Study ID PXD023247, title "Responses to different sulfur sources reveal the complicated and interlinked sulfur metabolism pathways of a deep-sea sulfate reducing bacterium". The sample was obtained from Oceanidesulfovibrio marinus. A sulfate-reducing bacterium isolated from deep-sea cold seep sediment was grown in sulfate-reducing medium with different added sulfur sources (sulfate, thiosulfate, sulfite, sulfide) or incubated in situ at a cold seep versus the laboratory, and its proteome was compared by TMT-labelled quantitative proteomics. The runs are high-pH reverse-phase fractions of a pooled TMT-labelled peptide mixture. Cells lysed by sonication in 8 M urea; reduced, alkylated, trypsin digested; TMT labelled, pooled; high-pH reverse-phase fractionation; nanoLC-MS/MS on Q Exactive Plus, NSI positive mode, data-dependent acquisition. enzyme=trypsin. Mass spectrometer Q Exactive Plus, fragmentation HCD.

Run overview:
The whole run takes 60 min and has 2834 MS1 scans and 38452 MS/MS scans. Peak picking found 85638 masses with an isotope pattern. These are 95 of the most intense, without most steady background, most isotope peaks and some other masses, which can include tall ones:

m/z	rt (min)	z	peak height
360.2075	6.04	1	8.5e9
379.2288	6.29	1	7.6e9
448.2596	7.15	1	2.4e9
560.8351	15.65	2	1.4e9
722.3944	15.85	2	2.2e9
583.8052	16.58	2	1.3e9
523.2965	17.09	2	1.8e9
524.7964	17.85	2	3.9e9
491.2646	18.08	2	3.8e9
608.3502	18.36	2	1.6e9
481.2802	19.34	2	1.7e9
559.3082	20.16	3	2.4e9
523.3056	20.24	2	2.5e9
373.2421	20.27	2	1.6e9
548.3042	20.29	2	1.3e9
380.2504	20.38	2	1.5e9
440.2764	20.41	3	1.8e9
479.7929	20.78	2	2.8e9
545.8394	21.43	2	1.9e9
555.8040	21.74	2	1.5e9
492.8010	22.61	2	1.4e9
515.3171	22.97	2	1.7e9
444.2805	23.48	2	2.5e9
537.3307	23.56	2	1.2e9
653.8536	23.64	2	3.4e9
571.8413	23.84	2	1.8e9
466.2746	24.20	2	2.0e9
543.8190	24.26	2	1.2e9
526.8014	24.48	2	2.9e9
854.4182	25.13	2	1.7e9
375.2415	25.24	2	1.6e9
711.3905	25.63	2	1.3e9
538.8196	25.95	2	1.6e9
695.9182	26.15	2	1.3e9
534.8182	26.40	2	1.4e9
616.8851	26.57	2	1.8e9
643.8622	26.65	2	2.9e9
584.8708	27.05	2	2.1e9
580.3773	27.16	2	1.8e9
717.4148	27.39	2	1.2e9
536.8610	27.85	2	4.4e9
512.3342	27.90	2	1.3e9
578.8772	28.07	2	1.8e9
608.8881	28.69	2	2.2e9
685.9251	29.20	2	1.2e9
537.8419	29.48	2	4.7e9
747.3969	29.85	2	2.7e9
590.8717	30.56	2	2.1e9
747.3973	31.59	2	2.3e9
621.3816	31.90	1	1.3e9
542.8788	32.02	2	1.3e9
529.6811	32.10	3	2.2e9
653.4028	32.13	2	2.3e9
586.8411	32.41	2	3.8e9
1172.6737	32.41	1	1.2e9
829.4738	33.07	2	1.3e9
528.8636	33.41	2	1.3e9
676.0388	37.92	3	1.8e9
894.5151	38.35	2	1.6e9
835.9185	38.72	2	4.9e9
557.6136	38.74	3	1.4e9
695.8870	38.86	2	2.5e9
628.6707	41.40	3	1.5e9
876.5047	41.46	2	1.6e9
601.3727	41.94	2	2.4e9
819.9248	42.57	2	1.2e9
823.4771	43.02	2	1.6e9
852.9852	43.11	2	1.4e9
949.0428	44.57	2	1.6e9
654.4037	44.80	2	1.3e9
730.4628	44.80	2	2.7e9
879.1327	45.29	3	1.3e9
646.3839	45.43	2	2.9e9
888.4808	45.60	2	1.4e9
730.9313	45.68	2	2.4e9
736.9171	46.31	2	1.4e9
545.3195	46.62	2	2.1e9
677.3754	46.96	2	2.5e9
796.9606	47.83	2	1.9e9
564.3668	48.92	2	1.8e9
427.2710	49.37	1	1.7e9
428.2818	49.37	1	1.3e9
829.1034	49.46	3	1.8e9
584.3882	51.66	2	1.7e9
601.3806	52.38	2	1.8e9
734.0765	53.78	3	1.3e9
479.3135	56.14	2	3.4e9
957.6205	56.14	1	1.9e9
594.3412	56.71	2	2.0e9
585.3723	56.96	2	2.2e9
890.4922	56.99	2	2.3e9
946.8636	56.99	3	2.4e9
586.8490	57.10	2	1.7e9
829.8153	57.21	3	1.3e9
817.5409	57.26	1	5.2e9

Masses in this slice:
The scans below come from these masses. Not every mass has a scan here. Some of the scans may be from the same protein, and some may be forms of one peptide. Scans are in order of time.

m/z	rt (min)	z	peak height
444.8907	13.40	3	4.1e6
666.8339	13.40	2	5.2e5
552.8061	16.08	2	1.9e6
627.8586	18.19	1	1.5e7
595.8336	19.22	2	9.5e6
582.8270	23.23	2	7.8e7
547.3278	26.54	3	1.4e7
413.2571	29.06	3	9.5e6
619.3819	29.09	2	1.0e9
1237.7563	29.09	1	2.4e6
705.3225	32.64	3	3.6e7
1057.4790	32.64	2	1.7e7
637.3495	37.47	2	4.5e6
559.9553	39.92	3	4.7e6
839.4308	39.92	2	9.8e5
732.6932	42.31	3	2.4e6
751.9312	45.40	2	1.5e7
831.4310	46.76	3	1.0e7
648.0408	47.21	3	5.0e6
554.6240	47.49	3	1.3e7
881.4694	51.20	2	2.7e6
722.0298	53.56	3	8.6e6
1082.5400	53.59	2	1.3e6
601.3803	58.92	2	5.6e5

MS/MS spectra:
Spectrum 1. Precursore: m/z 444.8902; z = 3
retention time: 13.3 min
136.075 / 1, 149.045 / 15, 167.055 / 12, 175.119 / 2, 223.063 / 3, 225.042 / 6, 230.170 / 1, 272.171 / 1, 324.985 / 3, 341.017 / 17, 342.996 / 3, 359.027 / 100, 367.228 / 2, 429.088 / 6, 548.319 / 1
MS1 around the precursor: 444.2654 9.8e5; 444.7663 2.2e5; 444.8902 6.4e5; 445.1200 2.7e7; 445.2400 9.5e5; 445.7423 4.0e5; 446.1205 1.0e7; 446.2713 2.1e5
Fragment matches: imm. Y (136.08), y1 (175.12), cleaved tag (230.17), y2 (272.17), b1 (367.23), y4 (548.32)
Rank 1: [TMT6plex]-HC[Carbamidomethyl]EELYPR - strong

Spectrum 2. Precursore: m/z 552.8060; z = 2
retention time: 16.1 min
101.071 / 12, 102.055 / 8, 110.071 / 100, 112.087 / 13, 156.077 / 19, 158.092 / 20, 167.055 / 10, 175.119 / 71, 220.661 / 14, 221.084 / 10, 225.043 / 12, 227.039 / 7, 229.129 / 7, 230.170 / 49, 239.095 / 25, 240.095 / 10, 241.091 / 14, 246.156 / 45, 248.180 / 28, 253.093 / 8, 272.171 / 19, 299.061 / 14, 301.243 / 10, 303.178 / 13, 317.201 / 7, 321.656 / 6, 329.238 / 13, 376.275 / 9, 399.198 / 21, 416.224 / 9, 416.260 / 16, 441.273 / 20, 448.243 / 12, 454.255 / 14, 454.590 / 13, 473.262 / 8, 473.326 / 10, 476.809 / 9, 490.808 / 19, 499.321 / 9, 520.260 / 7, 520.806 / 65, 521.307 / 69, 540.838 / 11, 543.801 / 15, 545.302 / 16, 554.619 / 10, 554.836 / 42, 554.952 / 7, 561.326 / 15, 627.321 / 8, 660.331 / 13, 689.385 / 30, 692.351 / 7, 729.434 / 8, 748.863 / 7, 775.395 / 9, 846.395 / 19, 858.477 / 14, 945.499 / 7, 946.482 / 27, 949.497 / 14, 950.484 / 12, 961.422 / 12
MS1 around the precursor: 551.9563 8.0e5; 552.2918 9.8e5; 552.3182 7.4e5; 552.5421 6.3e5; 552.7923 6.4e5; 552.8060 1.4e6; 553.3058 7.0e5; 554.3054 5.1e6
Fragment matches: imm. Q (101.07), imm. R-NH3 (112.09), y1-NH3 (158.09), y1 (175.12), cleaved tag (230.17), b1 (317.20), y4-NH3 (399.20), y4 (416.22), b2 (448.24), parent-H2O^2 (543.80), b3 (561.33), b4 (689.39)
Rank 1: [TMT6plex]-SMIQPGSR - strong

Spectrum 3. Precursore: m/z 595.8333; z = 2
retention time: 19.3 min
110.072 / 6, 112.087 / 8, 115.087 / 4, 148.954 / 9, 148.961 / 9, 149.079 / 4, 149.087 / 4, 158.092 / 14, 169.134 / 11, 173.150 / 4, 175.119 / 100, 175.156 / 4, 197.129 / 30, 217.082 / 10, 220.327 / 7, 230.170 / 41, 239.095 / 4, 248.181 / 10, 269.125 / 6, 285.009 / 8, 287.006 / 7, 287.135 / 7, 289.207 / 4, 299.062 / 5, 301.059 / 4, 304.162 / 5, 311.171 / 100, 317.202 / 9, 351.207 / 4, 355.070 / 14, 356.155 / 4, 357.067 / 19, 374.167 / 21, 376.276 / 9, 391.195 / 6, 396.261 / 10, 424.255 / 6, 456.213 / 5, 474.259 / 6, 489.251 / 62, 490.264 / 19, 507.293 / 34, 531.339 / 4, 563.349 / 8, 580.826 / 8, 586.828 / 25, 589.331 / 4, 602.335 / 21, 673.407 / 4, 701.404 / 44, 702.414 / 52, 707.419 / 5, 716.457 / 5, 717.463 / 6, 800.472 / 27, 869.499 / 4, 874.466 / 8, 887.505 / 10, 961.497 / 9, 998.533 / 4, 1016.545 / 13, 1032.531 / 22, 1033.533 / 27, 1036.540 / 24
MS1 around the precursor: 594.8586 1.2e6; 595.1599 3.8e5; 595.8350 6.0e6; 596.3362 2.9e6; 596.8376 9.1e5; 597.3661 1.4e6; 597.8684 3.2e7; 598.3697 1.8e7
Fragment matches: imm. R-NH3 (112.09), y1-NH3 (158.09), y1 (175.12), int. SE (217.08), cleaved tag (230.17), y2-NH3 (287.14), a1 (289.21), y2 (304.16), b1 (317.20), y3-NH3 (374.17), y3 (391.20), b3 (489.25), y4 (490.26), parent-H2O^2 (586.83), y5 (589.33), b4 (602.34), a5 (673.41), b5 (701.40), y6 (702.41), b6 (800.47), b7-H2O (869.50), y8 (874.47), b7 (887.51), b8-H2O (998.53), b8 (1016.55)
Rank 1: [TMT6plex]-SGDLVVSER - very strong

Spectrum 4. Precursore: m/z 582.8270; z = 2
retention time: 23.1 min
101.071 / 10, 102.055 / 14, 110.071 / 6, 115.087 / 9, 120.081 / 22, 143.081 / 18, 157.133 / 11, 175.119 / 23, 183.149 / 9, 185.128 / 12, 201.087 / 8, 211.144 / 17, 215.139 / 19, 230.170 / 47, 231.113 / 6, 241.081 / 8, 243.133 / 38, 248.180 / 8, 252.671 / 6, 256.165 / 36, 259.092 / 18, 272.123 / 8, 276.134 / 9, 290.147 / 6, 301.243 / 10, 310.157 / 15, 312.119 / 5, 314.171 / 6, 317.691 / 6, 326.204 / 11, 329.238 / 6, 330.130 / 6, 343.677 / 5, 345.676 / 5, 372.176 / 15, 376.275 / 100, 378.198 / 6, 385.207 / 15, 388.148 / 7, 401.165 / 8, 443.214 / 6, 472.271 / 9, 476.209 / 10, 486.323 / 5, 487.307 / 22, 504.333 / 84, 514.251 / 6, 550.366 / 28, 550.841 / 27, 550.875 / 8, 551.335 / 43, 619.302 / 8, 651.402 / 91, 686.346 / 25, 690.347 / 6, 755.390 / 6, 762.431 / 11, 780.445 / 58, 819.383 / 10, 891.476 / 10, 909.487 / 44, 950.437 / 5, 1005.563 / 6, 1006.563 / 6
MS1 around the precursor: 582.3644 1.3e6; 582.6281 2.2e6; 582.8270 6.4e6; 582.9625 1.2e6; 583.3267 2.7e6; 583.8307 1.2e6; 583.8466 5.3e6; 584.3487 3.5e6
Fragment matches: imm. Q (101.07), imm. E (102.06), a2 (115.09), imm. F (120.08), b2 (143.08), int. AI-CO (157.13), int. AI (185.13), int. IE-CO (215.14), cleaved tag (230.17), int. EE-H2O (241.08), int. IE (243.13), b3 (256.17), int. EE (259.09), int. FQ (276.13), int. AIE (314.17), int. IEE (372.18), y1 (376.28), b4 (385.21), int. AIEE (443.21), y2-H2O (486.32), y2-NH3 (487.31), y2 (504.33), b5 (514.25), y3 (651.40), y4-H2O (762.43), y4 (780.45), y5-H2O (891.48), y5 (909.49)
Rank 1: AAIEEFQK[TMT6plex] - very strong

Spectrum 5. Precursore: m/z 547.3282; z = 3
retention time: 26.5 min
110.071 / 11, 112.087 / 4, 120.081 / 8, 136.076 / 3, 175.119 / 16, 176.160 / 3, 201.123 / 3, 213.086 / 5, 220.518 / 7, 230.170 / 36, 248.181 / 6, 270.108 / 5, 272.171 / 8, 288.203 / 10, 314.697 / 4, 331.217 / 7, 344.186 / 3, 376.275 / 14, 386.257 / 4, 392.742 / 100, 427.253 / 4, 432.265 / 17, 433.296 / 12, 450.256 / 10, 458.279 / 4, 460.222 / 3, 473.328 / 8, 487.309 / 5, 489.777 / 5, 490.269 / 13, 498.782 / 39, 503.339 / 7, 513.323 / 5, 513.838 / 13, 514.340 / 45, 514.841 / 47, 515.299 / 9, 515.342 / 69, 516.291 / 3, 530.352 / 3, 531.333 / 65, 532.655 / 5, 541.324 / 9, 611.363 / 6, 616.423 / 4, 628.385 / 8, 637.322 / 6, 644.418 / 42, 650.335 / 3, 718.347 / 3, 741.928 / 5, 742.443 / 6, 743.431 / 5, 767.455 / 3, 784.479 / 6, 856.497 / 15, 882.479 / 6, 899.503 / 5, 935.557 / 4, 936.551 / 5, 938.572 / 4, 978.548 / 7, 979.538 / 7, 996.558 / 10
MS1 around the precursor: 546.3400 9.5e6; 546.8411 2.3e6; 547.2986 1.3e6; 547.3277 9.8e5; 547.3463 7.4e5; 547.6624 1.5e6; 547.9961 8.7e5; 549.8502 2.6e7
Fragment matches: imm. R-NH3 (112.09), y1 (175.12), int. TV (201.12), int. PN[Deamidated] (213.09), cleaved tag (230.17), int. PN[Deamidated]G (270.11), y2 (272.17), y5^2 (314.70), b1 (331.22), y7^2 (392.74), b2 (432.27), y8^2 (450.26), y9-H2O^2 (489.78), y9-NH3^2 (490.27), y9^2 (498.78), a3 (503.34), b3-H2O (513.32), b3 (531.33), parent-H2O^3 (541.32), y5-NH3 (611.36), a4 (616.42), y5 (628.39), b4 (644.42), y7-NH3 (767.46), y7 (784.48), b6 (856.50), y8-NH3 (882.48), y8 (899.50), y9-H2O (978.55), y9-NH3 (979.54), y9 (996.56)
Rank 1: [TMT6plex]-TTVIPN[Deamidated]GVTVRPR - very strong

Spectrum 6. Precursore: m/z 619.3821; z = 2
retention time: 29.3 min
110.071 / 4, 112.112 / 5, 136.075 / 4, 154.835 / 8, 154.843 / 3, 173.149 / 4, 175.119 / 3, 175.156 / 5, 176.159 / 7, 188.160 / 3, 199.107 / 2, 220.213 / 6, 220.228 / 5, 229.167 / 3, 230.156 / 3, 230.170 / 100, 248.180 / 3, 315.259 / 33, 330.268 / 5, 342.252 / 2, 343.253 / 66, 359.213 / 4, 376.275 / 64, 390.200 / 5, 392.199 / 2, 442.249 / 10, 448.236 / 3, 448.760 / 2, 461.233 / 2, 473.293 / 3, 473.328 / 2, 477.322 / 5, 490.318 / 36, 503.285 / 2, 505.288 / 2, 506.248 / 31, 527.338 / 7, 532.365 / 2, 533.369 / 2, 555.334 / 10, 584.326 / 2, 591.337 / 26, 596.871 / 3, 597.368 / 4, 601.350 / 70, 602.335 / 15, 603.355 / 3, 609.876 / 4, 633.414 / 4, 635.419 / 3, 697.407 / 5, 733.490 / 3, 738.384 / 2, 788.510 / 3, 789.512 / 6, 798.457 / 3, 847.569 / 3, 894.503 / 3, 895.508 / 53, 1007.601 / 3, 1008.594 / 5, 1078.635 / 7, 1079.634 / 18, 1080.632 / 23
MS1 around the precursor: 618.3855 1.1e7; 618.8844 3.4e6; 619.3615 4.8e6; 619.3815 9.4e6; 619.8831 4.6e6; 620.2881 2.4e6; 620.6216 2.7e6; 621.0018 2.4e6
Fragment matches: imm. Y (136.08), cleaved tag (230.17), a1 (315.26), b1 (343.25), y1 (376.28), y2 (477.32), y4 (697.41), y5 (798.46), y6 (895.51)
Rank 1: [TMT6plex]-LPTGYTK[TMT6plex] - very strong

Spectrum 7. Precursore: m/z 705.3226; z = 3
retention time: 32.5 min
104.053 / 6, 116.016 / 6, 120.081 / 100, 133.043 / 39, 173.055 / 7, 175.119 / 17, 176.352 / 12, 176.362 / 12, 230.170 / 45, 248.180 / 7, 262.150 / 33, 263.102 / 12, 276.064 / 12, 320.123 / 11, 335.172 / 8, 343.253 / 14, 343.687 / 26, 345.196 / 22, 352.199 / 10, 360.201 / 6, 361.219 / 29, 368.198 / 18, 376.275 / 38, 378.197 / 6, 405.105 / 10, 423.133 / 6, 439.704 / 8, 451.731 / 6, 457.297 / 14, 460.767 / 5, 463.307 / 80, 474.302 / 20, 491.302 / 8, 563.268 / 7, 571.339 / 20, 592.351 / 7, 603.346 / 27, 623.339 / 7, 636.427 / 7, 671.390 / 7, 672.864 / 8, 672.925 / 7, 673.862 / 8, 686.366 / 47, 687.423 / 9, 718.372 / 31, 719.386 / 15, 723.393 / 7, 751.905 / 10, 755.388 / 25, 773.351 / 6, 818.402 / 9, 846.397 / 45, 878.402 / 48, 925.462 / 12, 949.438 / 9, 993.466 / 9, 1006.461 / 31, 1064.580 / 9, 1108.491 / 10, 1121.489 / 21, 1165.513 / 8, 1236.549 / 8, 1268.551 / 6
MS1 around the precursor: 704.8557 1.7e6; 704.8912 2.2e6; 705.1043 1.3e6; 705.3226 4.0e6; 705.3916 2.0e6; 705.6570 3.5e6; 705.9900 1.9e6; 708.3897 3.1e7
Fragment matches: imm. F (120.08), imm. C(cam) (133.04), int. DG (173.06), y1 (175.12), cleaved tag (230.17), y2 (262.15), int. FD (263.10), int. DC[Carbamidomethyl] (276.06), int. FDG (320.12), b1 (343.25), y3 (361.22), int. C[Carbamidomethyl]DE (405.11), int. DC[Carbamidomethyl]F (423.13), y7^2 (439.70), b2 (457.30), y4 (474.30), b3 (571.34), y5 (603.35), b4 (686.37), y6 (718.37), a5 (818.40), b5 (846.40), y7 (878.40), y8 (949.44), b6 (993.47), y9 (1006.46), b7 (1108.49), y10 (1121.49), b8 (1165.51), b9 (1236.55), y11 (1268.55)
Rank 1: [TMT6plex]-LNNDC[Carbamidomethyl]FDGAC[Carbamidomethyl]DEIVSR - very strong

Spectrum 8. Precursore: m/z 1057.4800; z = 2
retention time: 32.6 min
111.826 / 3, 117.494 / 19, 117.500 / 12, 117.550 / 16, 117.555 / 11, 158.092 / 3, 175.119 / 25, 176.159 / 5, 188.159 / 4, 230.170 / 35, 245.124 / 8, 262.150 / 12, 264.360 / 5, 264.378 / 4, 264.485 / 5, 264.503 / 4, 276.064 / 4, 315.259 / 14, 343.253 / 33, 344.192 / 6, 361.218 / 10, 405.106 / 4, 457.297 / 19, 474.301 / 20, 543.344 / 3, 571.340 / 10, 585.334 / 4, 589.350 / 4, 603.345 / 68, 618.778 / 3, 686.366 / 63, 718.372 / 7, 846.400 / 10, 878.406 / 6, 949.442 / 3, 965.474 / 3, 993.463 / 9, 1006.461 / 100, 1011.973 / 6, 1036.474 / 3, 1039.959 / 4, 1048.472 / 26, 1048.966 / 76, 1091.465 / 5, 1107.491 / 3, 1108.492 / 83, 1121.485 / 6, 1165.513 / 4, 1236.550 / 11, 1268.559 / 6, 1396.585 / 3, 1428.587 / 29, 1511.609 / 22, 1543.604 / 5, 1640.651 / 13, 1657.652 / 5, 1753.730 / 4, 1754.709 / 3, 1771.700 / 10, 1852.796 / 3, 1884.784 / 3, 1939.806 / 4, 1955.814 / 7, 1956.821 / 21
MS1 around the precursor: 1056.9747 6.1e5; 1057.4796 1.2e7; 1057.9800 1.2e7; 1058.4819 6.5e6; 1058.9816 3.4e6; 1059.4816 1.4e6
The same neutral mass as scan 7, at another charge and at about the same time. Recurring here: scan 7's y4, y5, y6, y7, y8, y9, y10 and y11.
Fragment matches: y1-NH3 (158.09), y1 (175.12), cleaved tag (230.17), y2-NH3 (245.12), y2 (262.15), int. DC[Carbamidomethyl] (276.06), a1 (315.26), b1 (343.25), y3-NH3 (344.19), y3 (361.22), int. C[Carbamidomethyl]DE (405.11), b2 (457.30), y4 (474.30), a3 (543.34), b3 (571.34), y5-H2O (585.33), y5 (603.35), b4 (686.37), y6 (718.37), b5 (846.40), y7 (878.41), y8 (949.44), a6 (965.47), b6 (993.46), y9 (1006.46), parent-H2O^2 (1048.47), parent-NH3^2 (1048.97), b7-NH3 (1091.47), b7 (1108.49), y10 (1121.49), b8 (1165.51), b9 (1236.55), y11 (1268.56), b10 (1396.59), y12 (1428.59), b11 (1511.61), y13 (1543.60), b12 (1640.65), y14 (1657.65), b13 (1753.73), y15 (1771.70), b14 (1852.80)
Rank 1: [TMT6plex]-LNNDC[Carbamidomethyl]FDGAC[Carbamidomethyl]DEIVSR - very strong

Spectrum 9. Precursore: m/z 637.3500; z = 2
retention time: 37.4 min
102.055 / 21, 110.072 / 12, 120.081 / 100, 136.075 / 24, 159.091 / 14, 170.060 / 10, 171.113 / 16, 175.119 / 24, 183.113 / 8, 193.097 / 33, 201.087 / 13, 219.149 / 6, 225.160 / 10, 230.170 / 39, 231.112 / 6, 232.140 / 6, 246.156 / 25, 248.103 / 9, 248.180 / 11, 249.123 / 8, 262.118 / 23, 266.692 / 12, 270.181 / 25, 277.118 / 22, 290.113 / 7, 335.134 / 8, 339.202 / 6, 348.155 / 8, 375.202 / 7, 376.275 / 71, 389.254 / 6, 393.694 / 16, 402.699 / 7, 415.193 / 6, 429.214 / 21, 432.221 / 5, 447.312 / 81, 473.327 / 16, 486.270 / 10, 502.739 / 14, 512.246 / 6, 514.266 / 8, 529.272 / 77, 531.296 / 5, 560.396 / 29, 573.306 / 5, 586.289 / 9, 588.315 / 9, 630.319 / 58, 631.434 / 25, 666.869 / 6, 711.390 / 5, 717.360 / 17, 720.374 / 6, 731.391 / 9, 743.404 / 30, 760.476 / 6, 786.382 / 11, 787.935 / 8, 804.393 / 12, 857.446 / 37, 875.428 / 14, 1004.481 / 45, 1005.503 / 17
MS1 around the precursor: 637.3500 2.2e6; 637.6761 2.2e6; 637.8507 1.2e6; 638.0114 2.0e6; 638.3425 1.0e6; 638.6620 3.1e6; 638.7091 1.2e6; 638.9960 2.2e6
Fragment matches: imm. E (102.06), imm. F (120.08), b2 (171.11), y1 (175.12), y2 (246.16), b3 (270.18), y3 (375.20), y4-NH3 (415.19), y4 (432.22), y5-NH3 (512.25), b5-NH3 (514.27), y5 (529.27), b5 (531.30), y6 (630.32), y7 (743.40), y8 (857.45)
Rank 1: LGVFNLTPGEAR - very strong

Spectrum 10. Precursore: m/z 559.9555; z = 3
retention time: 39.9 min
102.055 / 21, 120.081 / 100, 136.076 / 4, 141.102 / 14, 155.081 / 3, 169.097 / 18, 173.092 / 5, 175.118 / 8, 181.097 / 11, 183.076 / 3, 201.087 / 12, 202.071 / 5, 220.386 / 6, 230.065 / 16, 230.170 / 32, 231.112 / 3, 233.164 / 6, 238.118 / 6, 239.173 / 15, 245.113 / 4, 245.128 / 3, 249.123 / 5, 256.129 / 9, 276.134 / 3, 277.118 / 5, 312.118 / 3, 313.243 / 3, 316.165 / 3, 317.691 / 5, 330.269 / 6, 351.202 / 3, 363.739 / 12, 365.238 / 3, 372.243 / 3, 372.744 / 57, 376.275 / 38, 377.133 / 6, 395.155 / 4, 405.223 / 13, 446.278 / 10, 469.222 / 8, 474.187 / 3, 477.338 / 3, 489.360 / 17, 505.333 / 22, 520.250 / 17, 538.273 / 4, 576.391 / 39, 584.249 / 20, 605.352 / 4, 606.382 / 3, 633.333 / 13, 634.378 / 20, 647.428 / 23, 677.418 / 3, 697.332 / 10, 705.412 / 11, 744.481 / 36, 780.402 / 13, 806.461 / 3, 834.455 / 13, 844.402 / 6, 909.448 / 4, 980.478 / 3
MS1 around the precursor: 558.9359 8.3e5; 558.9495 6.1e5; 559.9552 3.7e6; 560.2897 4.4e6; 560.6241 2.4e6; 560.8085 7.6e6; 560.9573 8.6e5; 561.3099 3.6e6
Fragment matches: imm. E (102.06), imm. F (120.08), y1 (175.12), cleaved tag (230.17), b3^2 (317.69), a1 (330.27), y3-CH4SO (405.22), y3 (469.22), a2 (477.34), b2 (505.33), y4-CH4SO (520.25), y4 (584.25), a3 (606.38), y5-CH4SO (633.33), b3 (634.38), a4 (677.42), y5 (697.33), b4 (705.41), y6-CH4SO (780.40), a5 (806.46), b5 (834.46), y6 (844.40), y7-CH4SO (909.45), y8-CH4SO (980.48)
Rank 1: K[TMT6plex]FEAEFLDFM[Oxidation]R - strong

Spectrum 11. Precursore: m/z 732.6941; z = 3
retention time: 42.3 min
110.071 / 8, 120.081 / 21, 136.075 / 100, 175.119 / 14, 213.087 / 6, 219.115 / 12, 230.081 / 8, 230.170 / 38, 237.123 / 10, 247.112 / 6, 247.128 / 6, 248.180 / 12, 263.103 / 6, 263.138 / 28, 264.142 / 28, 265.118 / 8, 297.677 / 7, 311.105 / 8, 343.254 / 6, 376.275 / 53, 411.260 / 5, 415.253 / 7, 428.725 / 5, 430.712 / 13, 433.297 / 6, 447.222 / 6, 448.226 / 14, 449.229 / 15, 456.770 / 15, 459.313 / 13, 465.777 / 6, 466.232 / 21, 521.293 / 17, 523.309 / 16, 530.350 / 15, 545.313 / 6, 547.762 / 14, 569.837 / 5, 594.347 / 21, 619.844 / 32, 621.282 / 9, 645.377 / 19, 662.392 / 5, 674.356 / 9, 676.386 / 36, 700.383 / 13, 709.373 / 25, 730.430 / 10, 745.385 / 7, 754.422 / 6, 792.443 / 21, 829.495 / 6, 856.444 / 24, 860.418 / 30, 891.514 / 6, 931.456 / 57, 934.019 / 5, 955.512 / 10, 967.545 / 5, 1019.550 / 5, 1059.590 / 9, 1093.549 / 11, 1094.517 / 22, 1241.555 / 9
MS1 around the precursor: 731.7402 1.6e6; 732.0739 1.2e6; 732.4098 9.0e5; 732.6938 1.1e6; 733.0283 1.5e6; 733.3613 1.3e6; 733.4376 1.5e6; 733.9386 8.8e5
Fragment matches: imm. F (120.08), imm. Y (136.08), int. M[Oxidation]V-CO (219.12), cleaved tag (230.17), int. M[Oxidation]V (247.11), int. FD (263.10), y3^2 (297.68), int. YM[Oxidation] (311.11), b1 (343.25), y1 (376.28), y5^2 (428.73), y2-CH4SO (459.31), y2 (523.31), y3-CH4SO (530.35), b3 (545.31), y3 (594.35), y4-CH4SO (645.38), b4 (674.36), y4 (709.37), b5 (745.39), y5-CH4SO (792.44), y5 (856.44), b6 (860.42), y6-CH4SO (891.51), b7 (931.46), y6 (955.51), b8 (1094.52), b9 (1241.56)
Rank 1: [TMT6plex]-LSDEADAYM[Oxidation]VFDAM[Oxidation]K[TMT6plex] - very strong

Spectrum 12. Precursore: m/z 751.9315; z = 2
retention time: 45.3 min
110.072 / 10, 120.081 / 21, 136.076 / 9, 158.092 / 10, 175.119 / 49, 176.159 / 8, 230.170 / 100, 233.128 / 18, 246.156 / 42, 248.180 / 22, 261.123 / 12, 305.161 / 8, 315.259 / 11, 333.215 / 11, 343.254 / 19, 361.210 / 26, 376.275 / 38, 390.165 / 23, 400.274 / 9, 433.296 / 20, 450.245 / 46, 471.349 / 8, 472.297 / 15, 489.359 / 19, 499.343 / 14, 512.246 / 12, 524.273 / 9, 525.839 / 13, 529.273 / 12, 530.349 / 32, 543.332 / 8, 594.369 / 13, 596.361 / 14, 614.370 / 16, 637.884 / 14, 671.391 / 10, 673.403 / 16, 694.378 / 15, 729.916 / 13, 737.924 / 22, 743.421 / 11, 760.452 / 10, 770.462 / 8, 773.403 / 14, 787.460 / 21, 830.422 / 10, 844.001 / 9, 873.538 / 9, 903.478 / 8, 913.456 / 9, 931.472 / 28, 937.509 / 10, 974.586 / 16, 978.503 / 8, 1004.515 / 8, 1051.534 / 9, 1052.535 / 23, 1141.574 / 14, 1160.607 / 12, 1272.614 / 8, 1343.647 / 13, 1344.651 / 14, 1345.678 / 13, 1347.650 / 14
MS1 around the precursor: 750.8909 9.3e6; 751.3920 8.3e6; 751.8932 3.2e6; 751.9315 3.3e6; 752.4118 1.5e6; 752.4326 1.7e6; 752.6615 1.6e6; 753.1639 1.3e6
Compared with scan 9, the neutral mass is about 229.16 Da heavier. Shared peaks include that scan's y1, y2 and y5. Shifted by that mass: scan 9's b2 to 400.27, b3 to 499.34, b5 to 760.45.
Fragment matches: imm. F (120.08), y1-NH3 (158.09), y1 (175.12), cleaved tag (230.17), y2 (246.16), a1 (315.26), b1 (343.25), b2 (400.27), a3 (471.35), b3 (499.34), y5-NH3 (512.25), y5 (529.27), parent-NH3^2 (743.42), b5 (760.45), b6 (873.54), b7 (974.59), y9 (1004.52), y11 (1160.61)
Rank 1: [TMT6plex]-LGVFNLTPGEAR - very strong
Apparently also in the isolation window: [TMT6plex]-IEWDGTPYEIVEASHYK[TMT6plex]PGK[TMT6plex], charge 4, m/z 752.41; its peaks: y1 (376.28), y2 (433.30), b2 (472.30), y3 (530.35), b4 (773.40), b5 (830.42), b6 (931.47)

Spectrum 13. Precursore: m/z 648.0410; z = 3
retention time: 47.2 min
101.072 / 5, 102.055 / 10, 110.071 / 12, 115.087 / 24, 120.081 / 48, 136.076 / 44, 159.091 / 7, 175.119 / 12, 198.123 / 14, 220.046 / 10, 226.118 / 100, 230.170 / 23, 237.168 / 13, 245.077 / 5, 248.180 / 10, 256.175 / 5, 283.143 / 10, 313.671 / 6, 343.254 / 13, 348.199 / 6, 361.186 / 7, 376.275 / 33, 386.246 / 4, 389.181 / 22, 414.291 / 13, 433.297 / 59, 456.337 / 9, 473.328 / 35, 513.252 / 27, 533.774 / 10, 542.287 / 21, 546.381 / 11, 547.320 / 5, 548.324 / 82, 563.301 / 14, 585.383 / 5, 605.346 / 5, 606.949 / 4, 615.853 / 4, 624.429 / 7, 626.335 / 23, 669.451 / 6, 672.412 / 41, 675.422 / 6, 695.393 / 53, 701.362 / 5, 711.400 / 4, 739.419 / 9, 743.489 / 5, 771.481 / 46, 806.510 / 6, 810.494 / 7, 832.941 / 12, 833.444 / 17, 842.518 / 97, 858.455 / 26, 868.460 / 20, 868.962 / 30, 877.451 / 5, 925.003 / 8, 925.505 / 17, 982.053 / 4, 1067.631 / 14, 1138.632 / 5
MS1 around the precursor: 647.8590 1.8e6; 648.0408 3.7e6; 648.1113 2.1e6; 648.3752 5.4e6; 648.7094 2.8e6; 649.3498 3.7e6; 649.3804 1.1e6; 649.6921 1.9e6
Fragment matches: none made
Rank 1: unknown

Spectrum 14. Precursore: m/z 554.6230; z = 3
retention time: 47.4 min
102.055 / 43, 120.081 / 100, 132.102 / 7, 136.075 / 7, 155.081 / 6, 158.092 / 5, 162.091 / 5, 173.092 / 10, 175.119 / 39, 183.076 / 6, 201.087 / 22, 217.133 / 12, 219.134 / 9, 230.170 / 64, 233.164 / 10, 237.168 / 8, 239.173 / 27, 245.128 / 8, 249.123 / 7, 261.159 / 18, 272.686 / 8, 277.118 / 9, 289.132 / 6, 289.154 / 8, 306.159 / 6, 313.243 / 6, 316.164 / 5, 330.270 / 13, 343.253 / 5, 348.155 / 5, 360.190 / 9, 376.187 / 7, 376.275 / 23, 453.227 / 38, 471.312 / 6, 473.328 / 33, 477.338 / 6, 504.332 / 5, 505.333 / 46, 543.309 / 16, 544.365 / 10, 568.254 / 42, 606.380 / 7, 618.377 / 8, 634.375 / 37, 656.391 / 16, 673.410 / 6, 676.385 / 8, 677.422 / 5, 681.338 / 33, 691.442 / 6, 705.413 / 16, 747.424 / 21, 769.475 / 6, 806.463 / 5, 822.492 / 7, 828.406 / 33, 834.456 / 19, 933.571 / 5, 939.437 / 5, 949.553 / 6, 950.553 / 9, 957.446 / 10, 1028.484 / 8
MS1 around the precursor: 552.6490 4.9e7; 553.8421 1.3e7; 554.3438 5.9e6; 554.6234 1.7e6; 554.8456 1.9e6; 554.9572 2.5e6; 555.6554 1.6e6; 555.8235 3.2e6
Against scan 10, this peptide measures about 16.00 Da lighter. Shared peaks include that scan's b2, b3, b4, b5 and y1. Moved by the same mass: scan 10's y3 to 453.23, y4 to 568.25, y5 to 681.34, y6 to 828.41.
Fragment matches: imm. E (102.06), imm. F (120.08), y1-NH3 (158.09), int. EA-CO (173.09), y1 (175.12), int. EA-H2O (183.08), int. EA (201.09), cleaved tag (230.17), int. FL-CO (233.16), int. FE-CO (249.12), int. FL (261.16), int. FE (277.12), y2-NH3 (289.13), y2 (306.16), a1 (330.27), int. FEA (348.16), int. FLD (376.19), y3 (453.23), a2 (477.34), b2 (505.33), y4 (568.25), a3 (606.38), b3 (634.38), y5 (681.34), b4 (705.41), a5 (806.46), y6 (828.41), b5 (834.46), y7-H2O (939.44), y7 (957.45), y8 (1028.48)
Rank 1: K[TMT6plex]FEAEFLDFMR - very strong

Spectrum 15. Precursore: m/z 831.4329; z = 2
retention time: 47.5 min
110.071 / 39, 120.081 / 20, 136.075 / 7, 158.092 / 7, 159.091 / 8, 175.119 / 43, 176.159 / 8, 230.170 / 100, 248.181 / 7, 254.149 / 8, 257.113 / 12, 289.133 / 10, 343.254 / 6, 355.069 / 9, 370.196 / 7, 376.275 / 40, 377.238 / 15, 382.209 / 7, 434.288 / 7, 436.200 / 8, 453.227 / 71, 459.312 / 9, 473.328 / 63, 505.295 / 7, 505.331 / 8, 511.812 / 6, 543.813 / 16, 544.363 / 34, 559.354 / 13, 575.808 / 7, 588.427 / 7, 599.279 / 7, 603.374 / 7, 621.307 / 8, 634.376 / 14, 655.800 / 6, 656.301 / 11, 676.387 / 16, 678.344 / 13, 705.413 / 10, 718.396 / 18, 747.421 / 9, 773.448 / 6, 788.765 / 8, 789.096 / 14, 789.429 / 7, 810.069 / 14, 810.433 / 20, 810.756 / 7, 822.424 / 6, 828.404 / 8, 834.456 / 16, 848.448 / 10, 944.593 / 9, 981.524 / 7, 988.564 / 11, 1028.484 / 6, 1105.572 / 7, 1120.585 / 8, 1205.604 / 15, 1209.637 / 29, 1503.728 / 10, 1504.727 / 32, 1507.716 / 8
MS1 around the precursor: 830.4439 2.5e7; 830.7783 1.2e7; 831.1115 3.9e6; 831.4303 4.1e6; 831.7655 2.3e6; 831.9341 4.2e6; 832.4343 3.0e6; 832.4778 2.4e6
Same neutral mass as scan 14, in a different charge state and at about the same time. Recurring here: that scan's b2, b3, b4, b5, y1, y3, y6 and y8.
Fragment matches: imm. F (120.08), y1-NH3 (158.09), y1 (175.12), cleaved tag (230.17), y2-NH3 (289.13), y3-NH3 (436.20), y3 (453.23), b2 (505.33), b3 (634.38), b4 (705.41), parent-H2O^2 (822.42), y6 (828.40), b5 (834.46), b6 (981.52), y8 (1028.48), b8 (1209.64)
Rank 1: K[TMT6plex]FEAEFLDFMR - weak; [TMT6plex]-KFEAEFLDFMR - very weak

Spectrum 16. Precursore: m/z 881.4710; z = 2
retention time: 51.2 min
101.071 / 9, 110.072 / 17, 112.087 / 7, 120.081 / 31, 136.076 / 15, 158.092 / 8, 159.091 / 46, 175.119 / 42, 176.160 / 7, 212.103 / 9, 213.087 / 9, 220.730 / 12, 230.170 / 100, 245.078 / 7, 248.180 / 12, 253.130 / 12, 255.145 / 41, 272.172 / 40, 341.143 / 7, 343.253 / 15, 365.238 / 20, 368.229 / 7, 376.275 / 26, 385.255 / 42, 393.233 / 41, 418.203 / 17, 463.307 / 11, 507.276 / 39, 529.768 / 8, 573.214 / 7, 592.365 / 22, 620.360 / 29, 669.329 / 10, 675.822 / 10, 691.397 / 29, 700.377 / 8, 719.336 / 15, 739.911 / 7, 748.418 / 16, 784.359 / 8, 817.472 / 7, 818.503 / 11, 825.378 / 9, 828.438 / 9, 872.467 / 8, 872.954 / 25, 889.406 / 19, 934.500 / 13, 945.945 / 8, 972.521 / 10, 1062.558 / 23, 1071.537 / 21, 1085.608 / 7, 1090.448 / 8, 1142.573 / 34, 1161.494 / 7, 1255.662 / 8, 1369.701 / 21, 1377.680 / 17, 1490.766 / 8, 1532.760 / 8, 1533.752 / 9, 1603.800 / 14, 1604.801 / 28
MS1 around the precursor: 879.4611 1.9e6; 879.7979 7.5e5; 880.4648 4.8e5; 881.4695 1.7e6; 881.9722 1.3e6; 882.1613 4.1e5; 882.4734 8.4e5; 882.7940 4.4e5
Fragment matches: imm. Q (101.07), imm. R-NH3 (112.09), imm. Y (136.08), y1-NH3 (158.09), imm. W (159.09), y1 (175.12), cleaved tag (230.17), y2-NH3 (255.15), y2 (272.17), a1 (365.24), y3-NH3 (368.23), y3 (385.26), b1 (393.23), b2 (507.28), a3 (592.37), b3 (620.36), b4 (691.40), y5 (700.38), b5 (748.42), y6 (828.44), parent-H2O^2 (872.47), parent-NH3^2 (872.95), b6 (934.50), b7 (1062.56), y8 (1071.54), y9 (1142.57), y10 (1255.66), y11 (1369.70), b9 (1377.68), b10 (1490.77)
Rank 1: [TMT6plex]-YNIAGWQWELPR - very strong

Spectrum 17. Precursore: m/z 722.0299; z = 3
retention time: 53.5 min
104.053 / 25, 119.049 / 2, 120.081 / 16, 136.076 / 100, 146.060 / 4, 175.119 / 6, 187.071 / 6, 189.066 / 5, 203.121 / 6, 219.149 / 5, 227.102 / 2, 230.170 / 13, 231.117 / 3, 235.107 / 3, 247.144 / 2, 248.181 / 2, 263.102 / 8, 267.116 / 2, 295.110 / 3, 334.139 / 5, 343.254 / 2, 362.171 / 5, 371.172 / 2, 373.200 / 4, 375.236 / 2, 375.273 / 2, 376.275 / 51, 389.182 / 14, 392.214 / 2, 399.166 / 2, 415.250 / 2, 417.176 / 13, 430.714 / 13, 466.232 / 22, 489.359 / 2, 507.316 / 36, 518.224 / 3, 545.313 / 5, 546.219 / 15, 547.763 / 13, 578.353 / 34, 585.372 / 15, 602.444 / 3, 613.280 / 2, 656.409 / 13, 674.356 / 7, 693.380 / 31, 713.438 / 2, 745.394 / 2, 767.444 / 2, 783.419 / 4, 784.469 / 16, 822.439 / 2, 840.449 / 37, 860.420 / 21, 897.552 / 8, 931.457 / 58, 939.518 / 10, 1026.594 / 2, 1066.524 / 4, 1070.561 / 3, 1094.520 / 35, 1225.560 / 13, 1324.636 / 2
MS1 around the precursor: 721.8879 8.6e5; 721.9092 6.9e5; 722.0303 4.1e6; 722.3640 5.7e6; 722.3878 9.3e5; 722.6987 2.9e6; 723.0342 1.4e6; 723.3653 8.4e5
Compared with scan 11, the neutral mass is about 31.99 Da lighter. The peaks in common include scan 11's b1, b3, b4, b5, b6, b7, b8 and y1.
Fragment matches: imm. M (104.05), imm. F (120.08), imm. Y (136.08), int. AD (187.07), int. MV-CO (203.12), int. VF-CO (219.15), cleaved tag (230.17), int. MV (231.12), int. AY (235.11), int. VF (247.14), int. FD (263.10), int. YM-CO (267.12), int. YM (295.11), int. FDA (334.14), b1 (343.25), int. VFD (362.17), y1 (376.28), y2 (507.32), b3 (545.31), y3 (578.35), b4 (674.36), y4 (693.38), b5 (745.39), y5-H2O (822.44), y5 (840.45), b6 (860.42), b7 (931.46), y6 (939.52), a8 (1066.52), y7 (1070.56), b8 (1094.52), b9 (1225.56), b10 (1324.64)
Rank 1: [TMT6plex]-LSDEADAYMVFDAMK[TMT6plex] - very strong

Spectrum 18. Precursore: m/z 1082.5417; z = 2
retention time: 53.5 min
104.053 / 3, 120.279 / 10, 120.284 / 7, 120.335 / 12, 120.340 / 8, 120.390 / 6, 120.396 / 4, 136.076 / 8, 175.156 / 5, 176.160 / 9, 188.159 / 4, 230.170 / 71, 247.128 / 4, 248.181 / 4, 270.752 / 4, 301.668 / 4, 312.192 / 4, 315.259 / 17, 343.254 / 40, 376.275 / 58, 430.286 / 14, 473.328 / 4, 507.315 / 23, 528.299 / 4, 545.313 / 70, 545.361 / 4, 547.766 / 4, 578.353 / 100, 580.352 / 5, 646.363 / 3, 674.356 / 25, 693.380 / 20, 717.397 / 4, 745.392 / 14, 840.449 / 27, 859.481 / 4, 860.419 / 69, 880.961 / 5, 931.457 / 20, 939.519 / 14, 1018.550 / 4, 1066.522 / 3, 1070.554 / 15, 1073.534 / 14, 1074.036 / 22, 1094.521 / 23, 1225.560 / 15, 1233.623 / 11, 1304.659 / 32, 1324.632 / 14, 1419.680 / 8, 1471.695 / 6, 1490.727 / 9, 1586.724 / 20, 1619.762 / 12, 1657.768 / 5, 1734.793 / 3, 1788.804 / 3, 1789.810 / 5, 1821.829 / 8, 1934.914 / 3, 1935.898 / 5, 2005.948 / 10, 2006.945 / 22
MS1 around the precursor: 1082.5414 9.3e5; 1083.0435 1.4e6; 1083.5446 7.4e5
The same neutral mass as scan 17, at another charge and at about the same time. Shared peaks include scan 17's b10, y1, y2, y3, y4, y5, y6 and y7.
Fragment matches: imm. M (104.05), imm. Y (136.08), cleaved tag (230.17), a1 (315.26), b1 (343.25), y1 (376.28), b2 (430.29), y2 (507.32), b3 (545.31), y3 (578.35), a4 (646.36), b4 (674.36), y4 (693.38), a5 (717.40), b5 (745.39), y5 (840.45), b6 (860.42), b7 (931.46), y6 (939.52), a8 (1066.52), y7 (1070.55), parent-H2O^2 (1073.53), parent-H2O^2 M+1 (1074.04), b8 (1094.52), b9 (1225.56), y8 (1233.62), y9 (1304.66), b10 (1324.63), y10 (1419.68), b11 (1471.70), y11 (1490.73), b12 (1586.72), y12 (1619.76), b13 (1657.77), y13 (1734.79), b14 (1788.80), b14 M+1 (1789.81), y14 (1821.83)
Rank 1: [TMT6plex]-LSDEADAYMVFDAMK[TMT6plex] - very strong

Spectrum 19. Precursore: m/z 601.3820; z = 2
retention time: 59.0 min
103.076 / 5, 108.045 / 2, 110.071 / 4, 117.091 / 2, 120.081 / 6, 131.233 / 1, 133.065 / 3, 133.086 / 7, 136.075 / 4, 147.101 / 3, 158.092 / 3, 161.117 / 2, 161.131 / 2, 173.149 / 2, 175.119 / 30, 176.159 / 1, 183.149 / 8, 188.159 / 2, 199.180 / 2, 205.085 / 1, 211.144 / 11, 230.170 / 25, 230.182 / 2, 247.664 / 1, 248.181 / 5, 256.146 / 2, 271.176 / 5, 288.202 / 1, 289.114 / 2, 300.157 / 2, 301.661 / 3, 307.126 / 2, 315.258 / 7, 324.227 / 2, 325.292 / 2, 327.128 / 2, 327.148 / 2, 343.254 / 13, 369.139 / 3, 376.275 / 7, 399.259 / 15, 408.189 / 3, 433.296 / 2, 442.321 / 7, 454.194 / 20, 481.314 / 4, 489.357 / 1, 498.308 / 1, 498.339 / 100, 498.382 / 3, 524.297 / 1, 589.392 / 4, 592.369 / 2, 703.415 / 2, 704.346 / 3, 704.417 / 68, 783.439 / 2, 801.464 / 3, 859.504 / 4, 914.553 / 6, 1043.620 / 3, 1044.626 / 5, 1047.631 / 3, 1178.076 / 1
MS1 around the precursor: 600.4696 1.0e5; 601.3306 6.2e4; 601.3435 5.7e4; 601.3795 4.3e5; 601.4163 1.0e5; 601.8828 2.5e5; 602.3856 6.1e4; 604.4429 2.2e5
Fragment matches: none made
Rank 1: not identified

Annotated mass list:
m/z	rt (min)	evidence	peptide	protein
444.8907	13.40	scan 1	[TMT6plex]-HC[Carbamidomethyl]EELYPR	Glycosyltransferase family 4 protein (A0ABX6NLK0)
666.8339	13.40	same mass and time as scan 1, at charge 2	[TMT6plex]-HC[Carbamidomethyl]EELYPR	Glycosyltransferase family 4 protein (A0ABX6NLK0)
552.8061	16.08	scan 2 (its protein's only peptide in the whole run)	[TMT6plex]-SMIQPGSR	tRNA 2-thiocytidine biosynthesis protein TtcA (A0A6P1ZES8) (rests on one peptide)
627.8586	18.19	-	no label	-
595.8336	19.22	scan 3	[TMT6plex]-SGDLVVSER	Glycosyltransferase family 4 protein (A0ABX6NJD7)
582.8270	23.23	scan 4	AAIEEFQK[TMT6plex]	atpA
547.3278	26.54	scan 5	[TMT6plex]-TTVIPN[Deamidated]GVTVRPR	Glycosyltransferase family 4 protein (A0ABX6NLK0)
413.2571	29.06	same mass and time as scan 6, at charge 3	[TMT6plex]-LPTGYTK[TMT6plex]	DNA-binding protein (A0A6P1ZLI1)
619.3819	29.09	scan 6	[TMT6plex]-LPTGYTK[TMT6plex]	DNA-binding protein (A0A6P1ZLI1)
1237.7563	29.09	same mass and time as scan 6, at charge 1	[TMT6plex]-LPTGYTK[TMT6plex]	DNA-binding protein (A0A6P1ZLI1)
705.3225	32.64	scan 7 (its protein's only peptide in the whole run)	[TMT6plex]-LNNDC[Carbamidomethyl]FDGAC[Carbamidomethyl]DEIVSR	DUF5667 domain-containing protein (A0ABX6NK98) (rests on one peptide)
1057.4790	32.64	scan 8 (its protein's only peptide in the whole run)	[TMT6plex]-LNNDC[Carbamidomethyl]FDGAC[Carbamidomethyl]DEIVSR	DUF5667 domain-containing protein (A0ABX6NK98) (rests on one peptide)
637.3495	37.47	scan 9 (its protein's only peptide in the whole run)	LGVFNLTPGEAR	Uncharacterized protein (A0ABX6NHF5) (rests on one peptide)
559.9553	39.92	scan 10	K[TMT6plex]FEAEFLDFM[Oxidation]R	atpA
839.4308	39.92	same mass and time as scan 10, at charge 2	K[TMT6plex]FEAEFLDFM[Oxidation]R	atpA
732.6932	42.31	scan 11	[TMT6plex]-LSDEADAYM[Oxidation]VFDAM[Oxidation]K[TMT6plex]	DNA-binding protein (A0A6P1ZLI1)
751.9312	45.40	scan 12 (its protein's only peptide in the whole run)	[TMT6plex]-LGVFNLTPGEAR	Uncharacterized protein (A0ABX6NHF5) (rests on one peptide)
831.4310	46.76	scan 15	K[TMT6plex]FEAEFLDFMR (site uncertain)	atpA
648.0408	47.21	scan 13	no label	-
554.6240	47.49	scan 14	K[TMT6plex]FEAEFLDFMR	atpA
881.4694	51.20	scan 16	[TMT6plex]-YNIAGWQWELPR	Glycosyltransferase family 4 protein (A0ABX6NJD7)
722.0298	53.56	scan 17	[TMT6plex]-LSDEADAYMVFDAMK[TMT6plex]	DNA-binding protein (A0A6P1ZLI1)
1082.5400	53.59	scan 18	[TMT6plex]-LSDEADAYMVFDAMK[TMT6plex]	DNA-binding protein (A0A6P1ZLI1)
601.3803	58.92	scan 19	no label	-

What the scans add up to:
- Scans 1 and 5: 2 peptides of Glycosyltransferase family 4 protein (E8L03_20225, A0ABX6NLK0). These scans cover residues 21-28 and 166-178 of its 365 residues.
- Scans 3 and 16: 2 peptides of Glycosyltransferase family 4 protein (E8L03_13010, A0ABX6NJD7). These scans cover residues 21-29 and 313-324 of its 590 residues.
- Scans 4, 10, 14 and 15: 2 peptides of ATP synthase subunit alpha (atpA, A0A6P1ZNI9). These scans cover residues 455-465 and 491-498 of its 502 residues.
- Scans 6, 11, 17 and 18: 2 peptides of DNA-binding protein (DQK91_02455, A0A6P1ZLI1). These scans cover residues 36-42 and 56-70 of its 116 residues.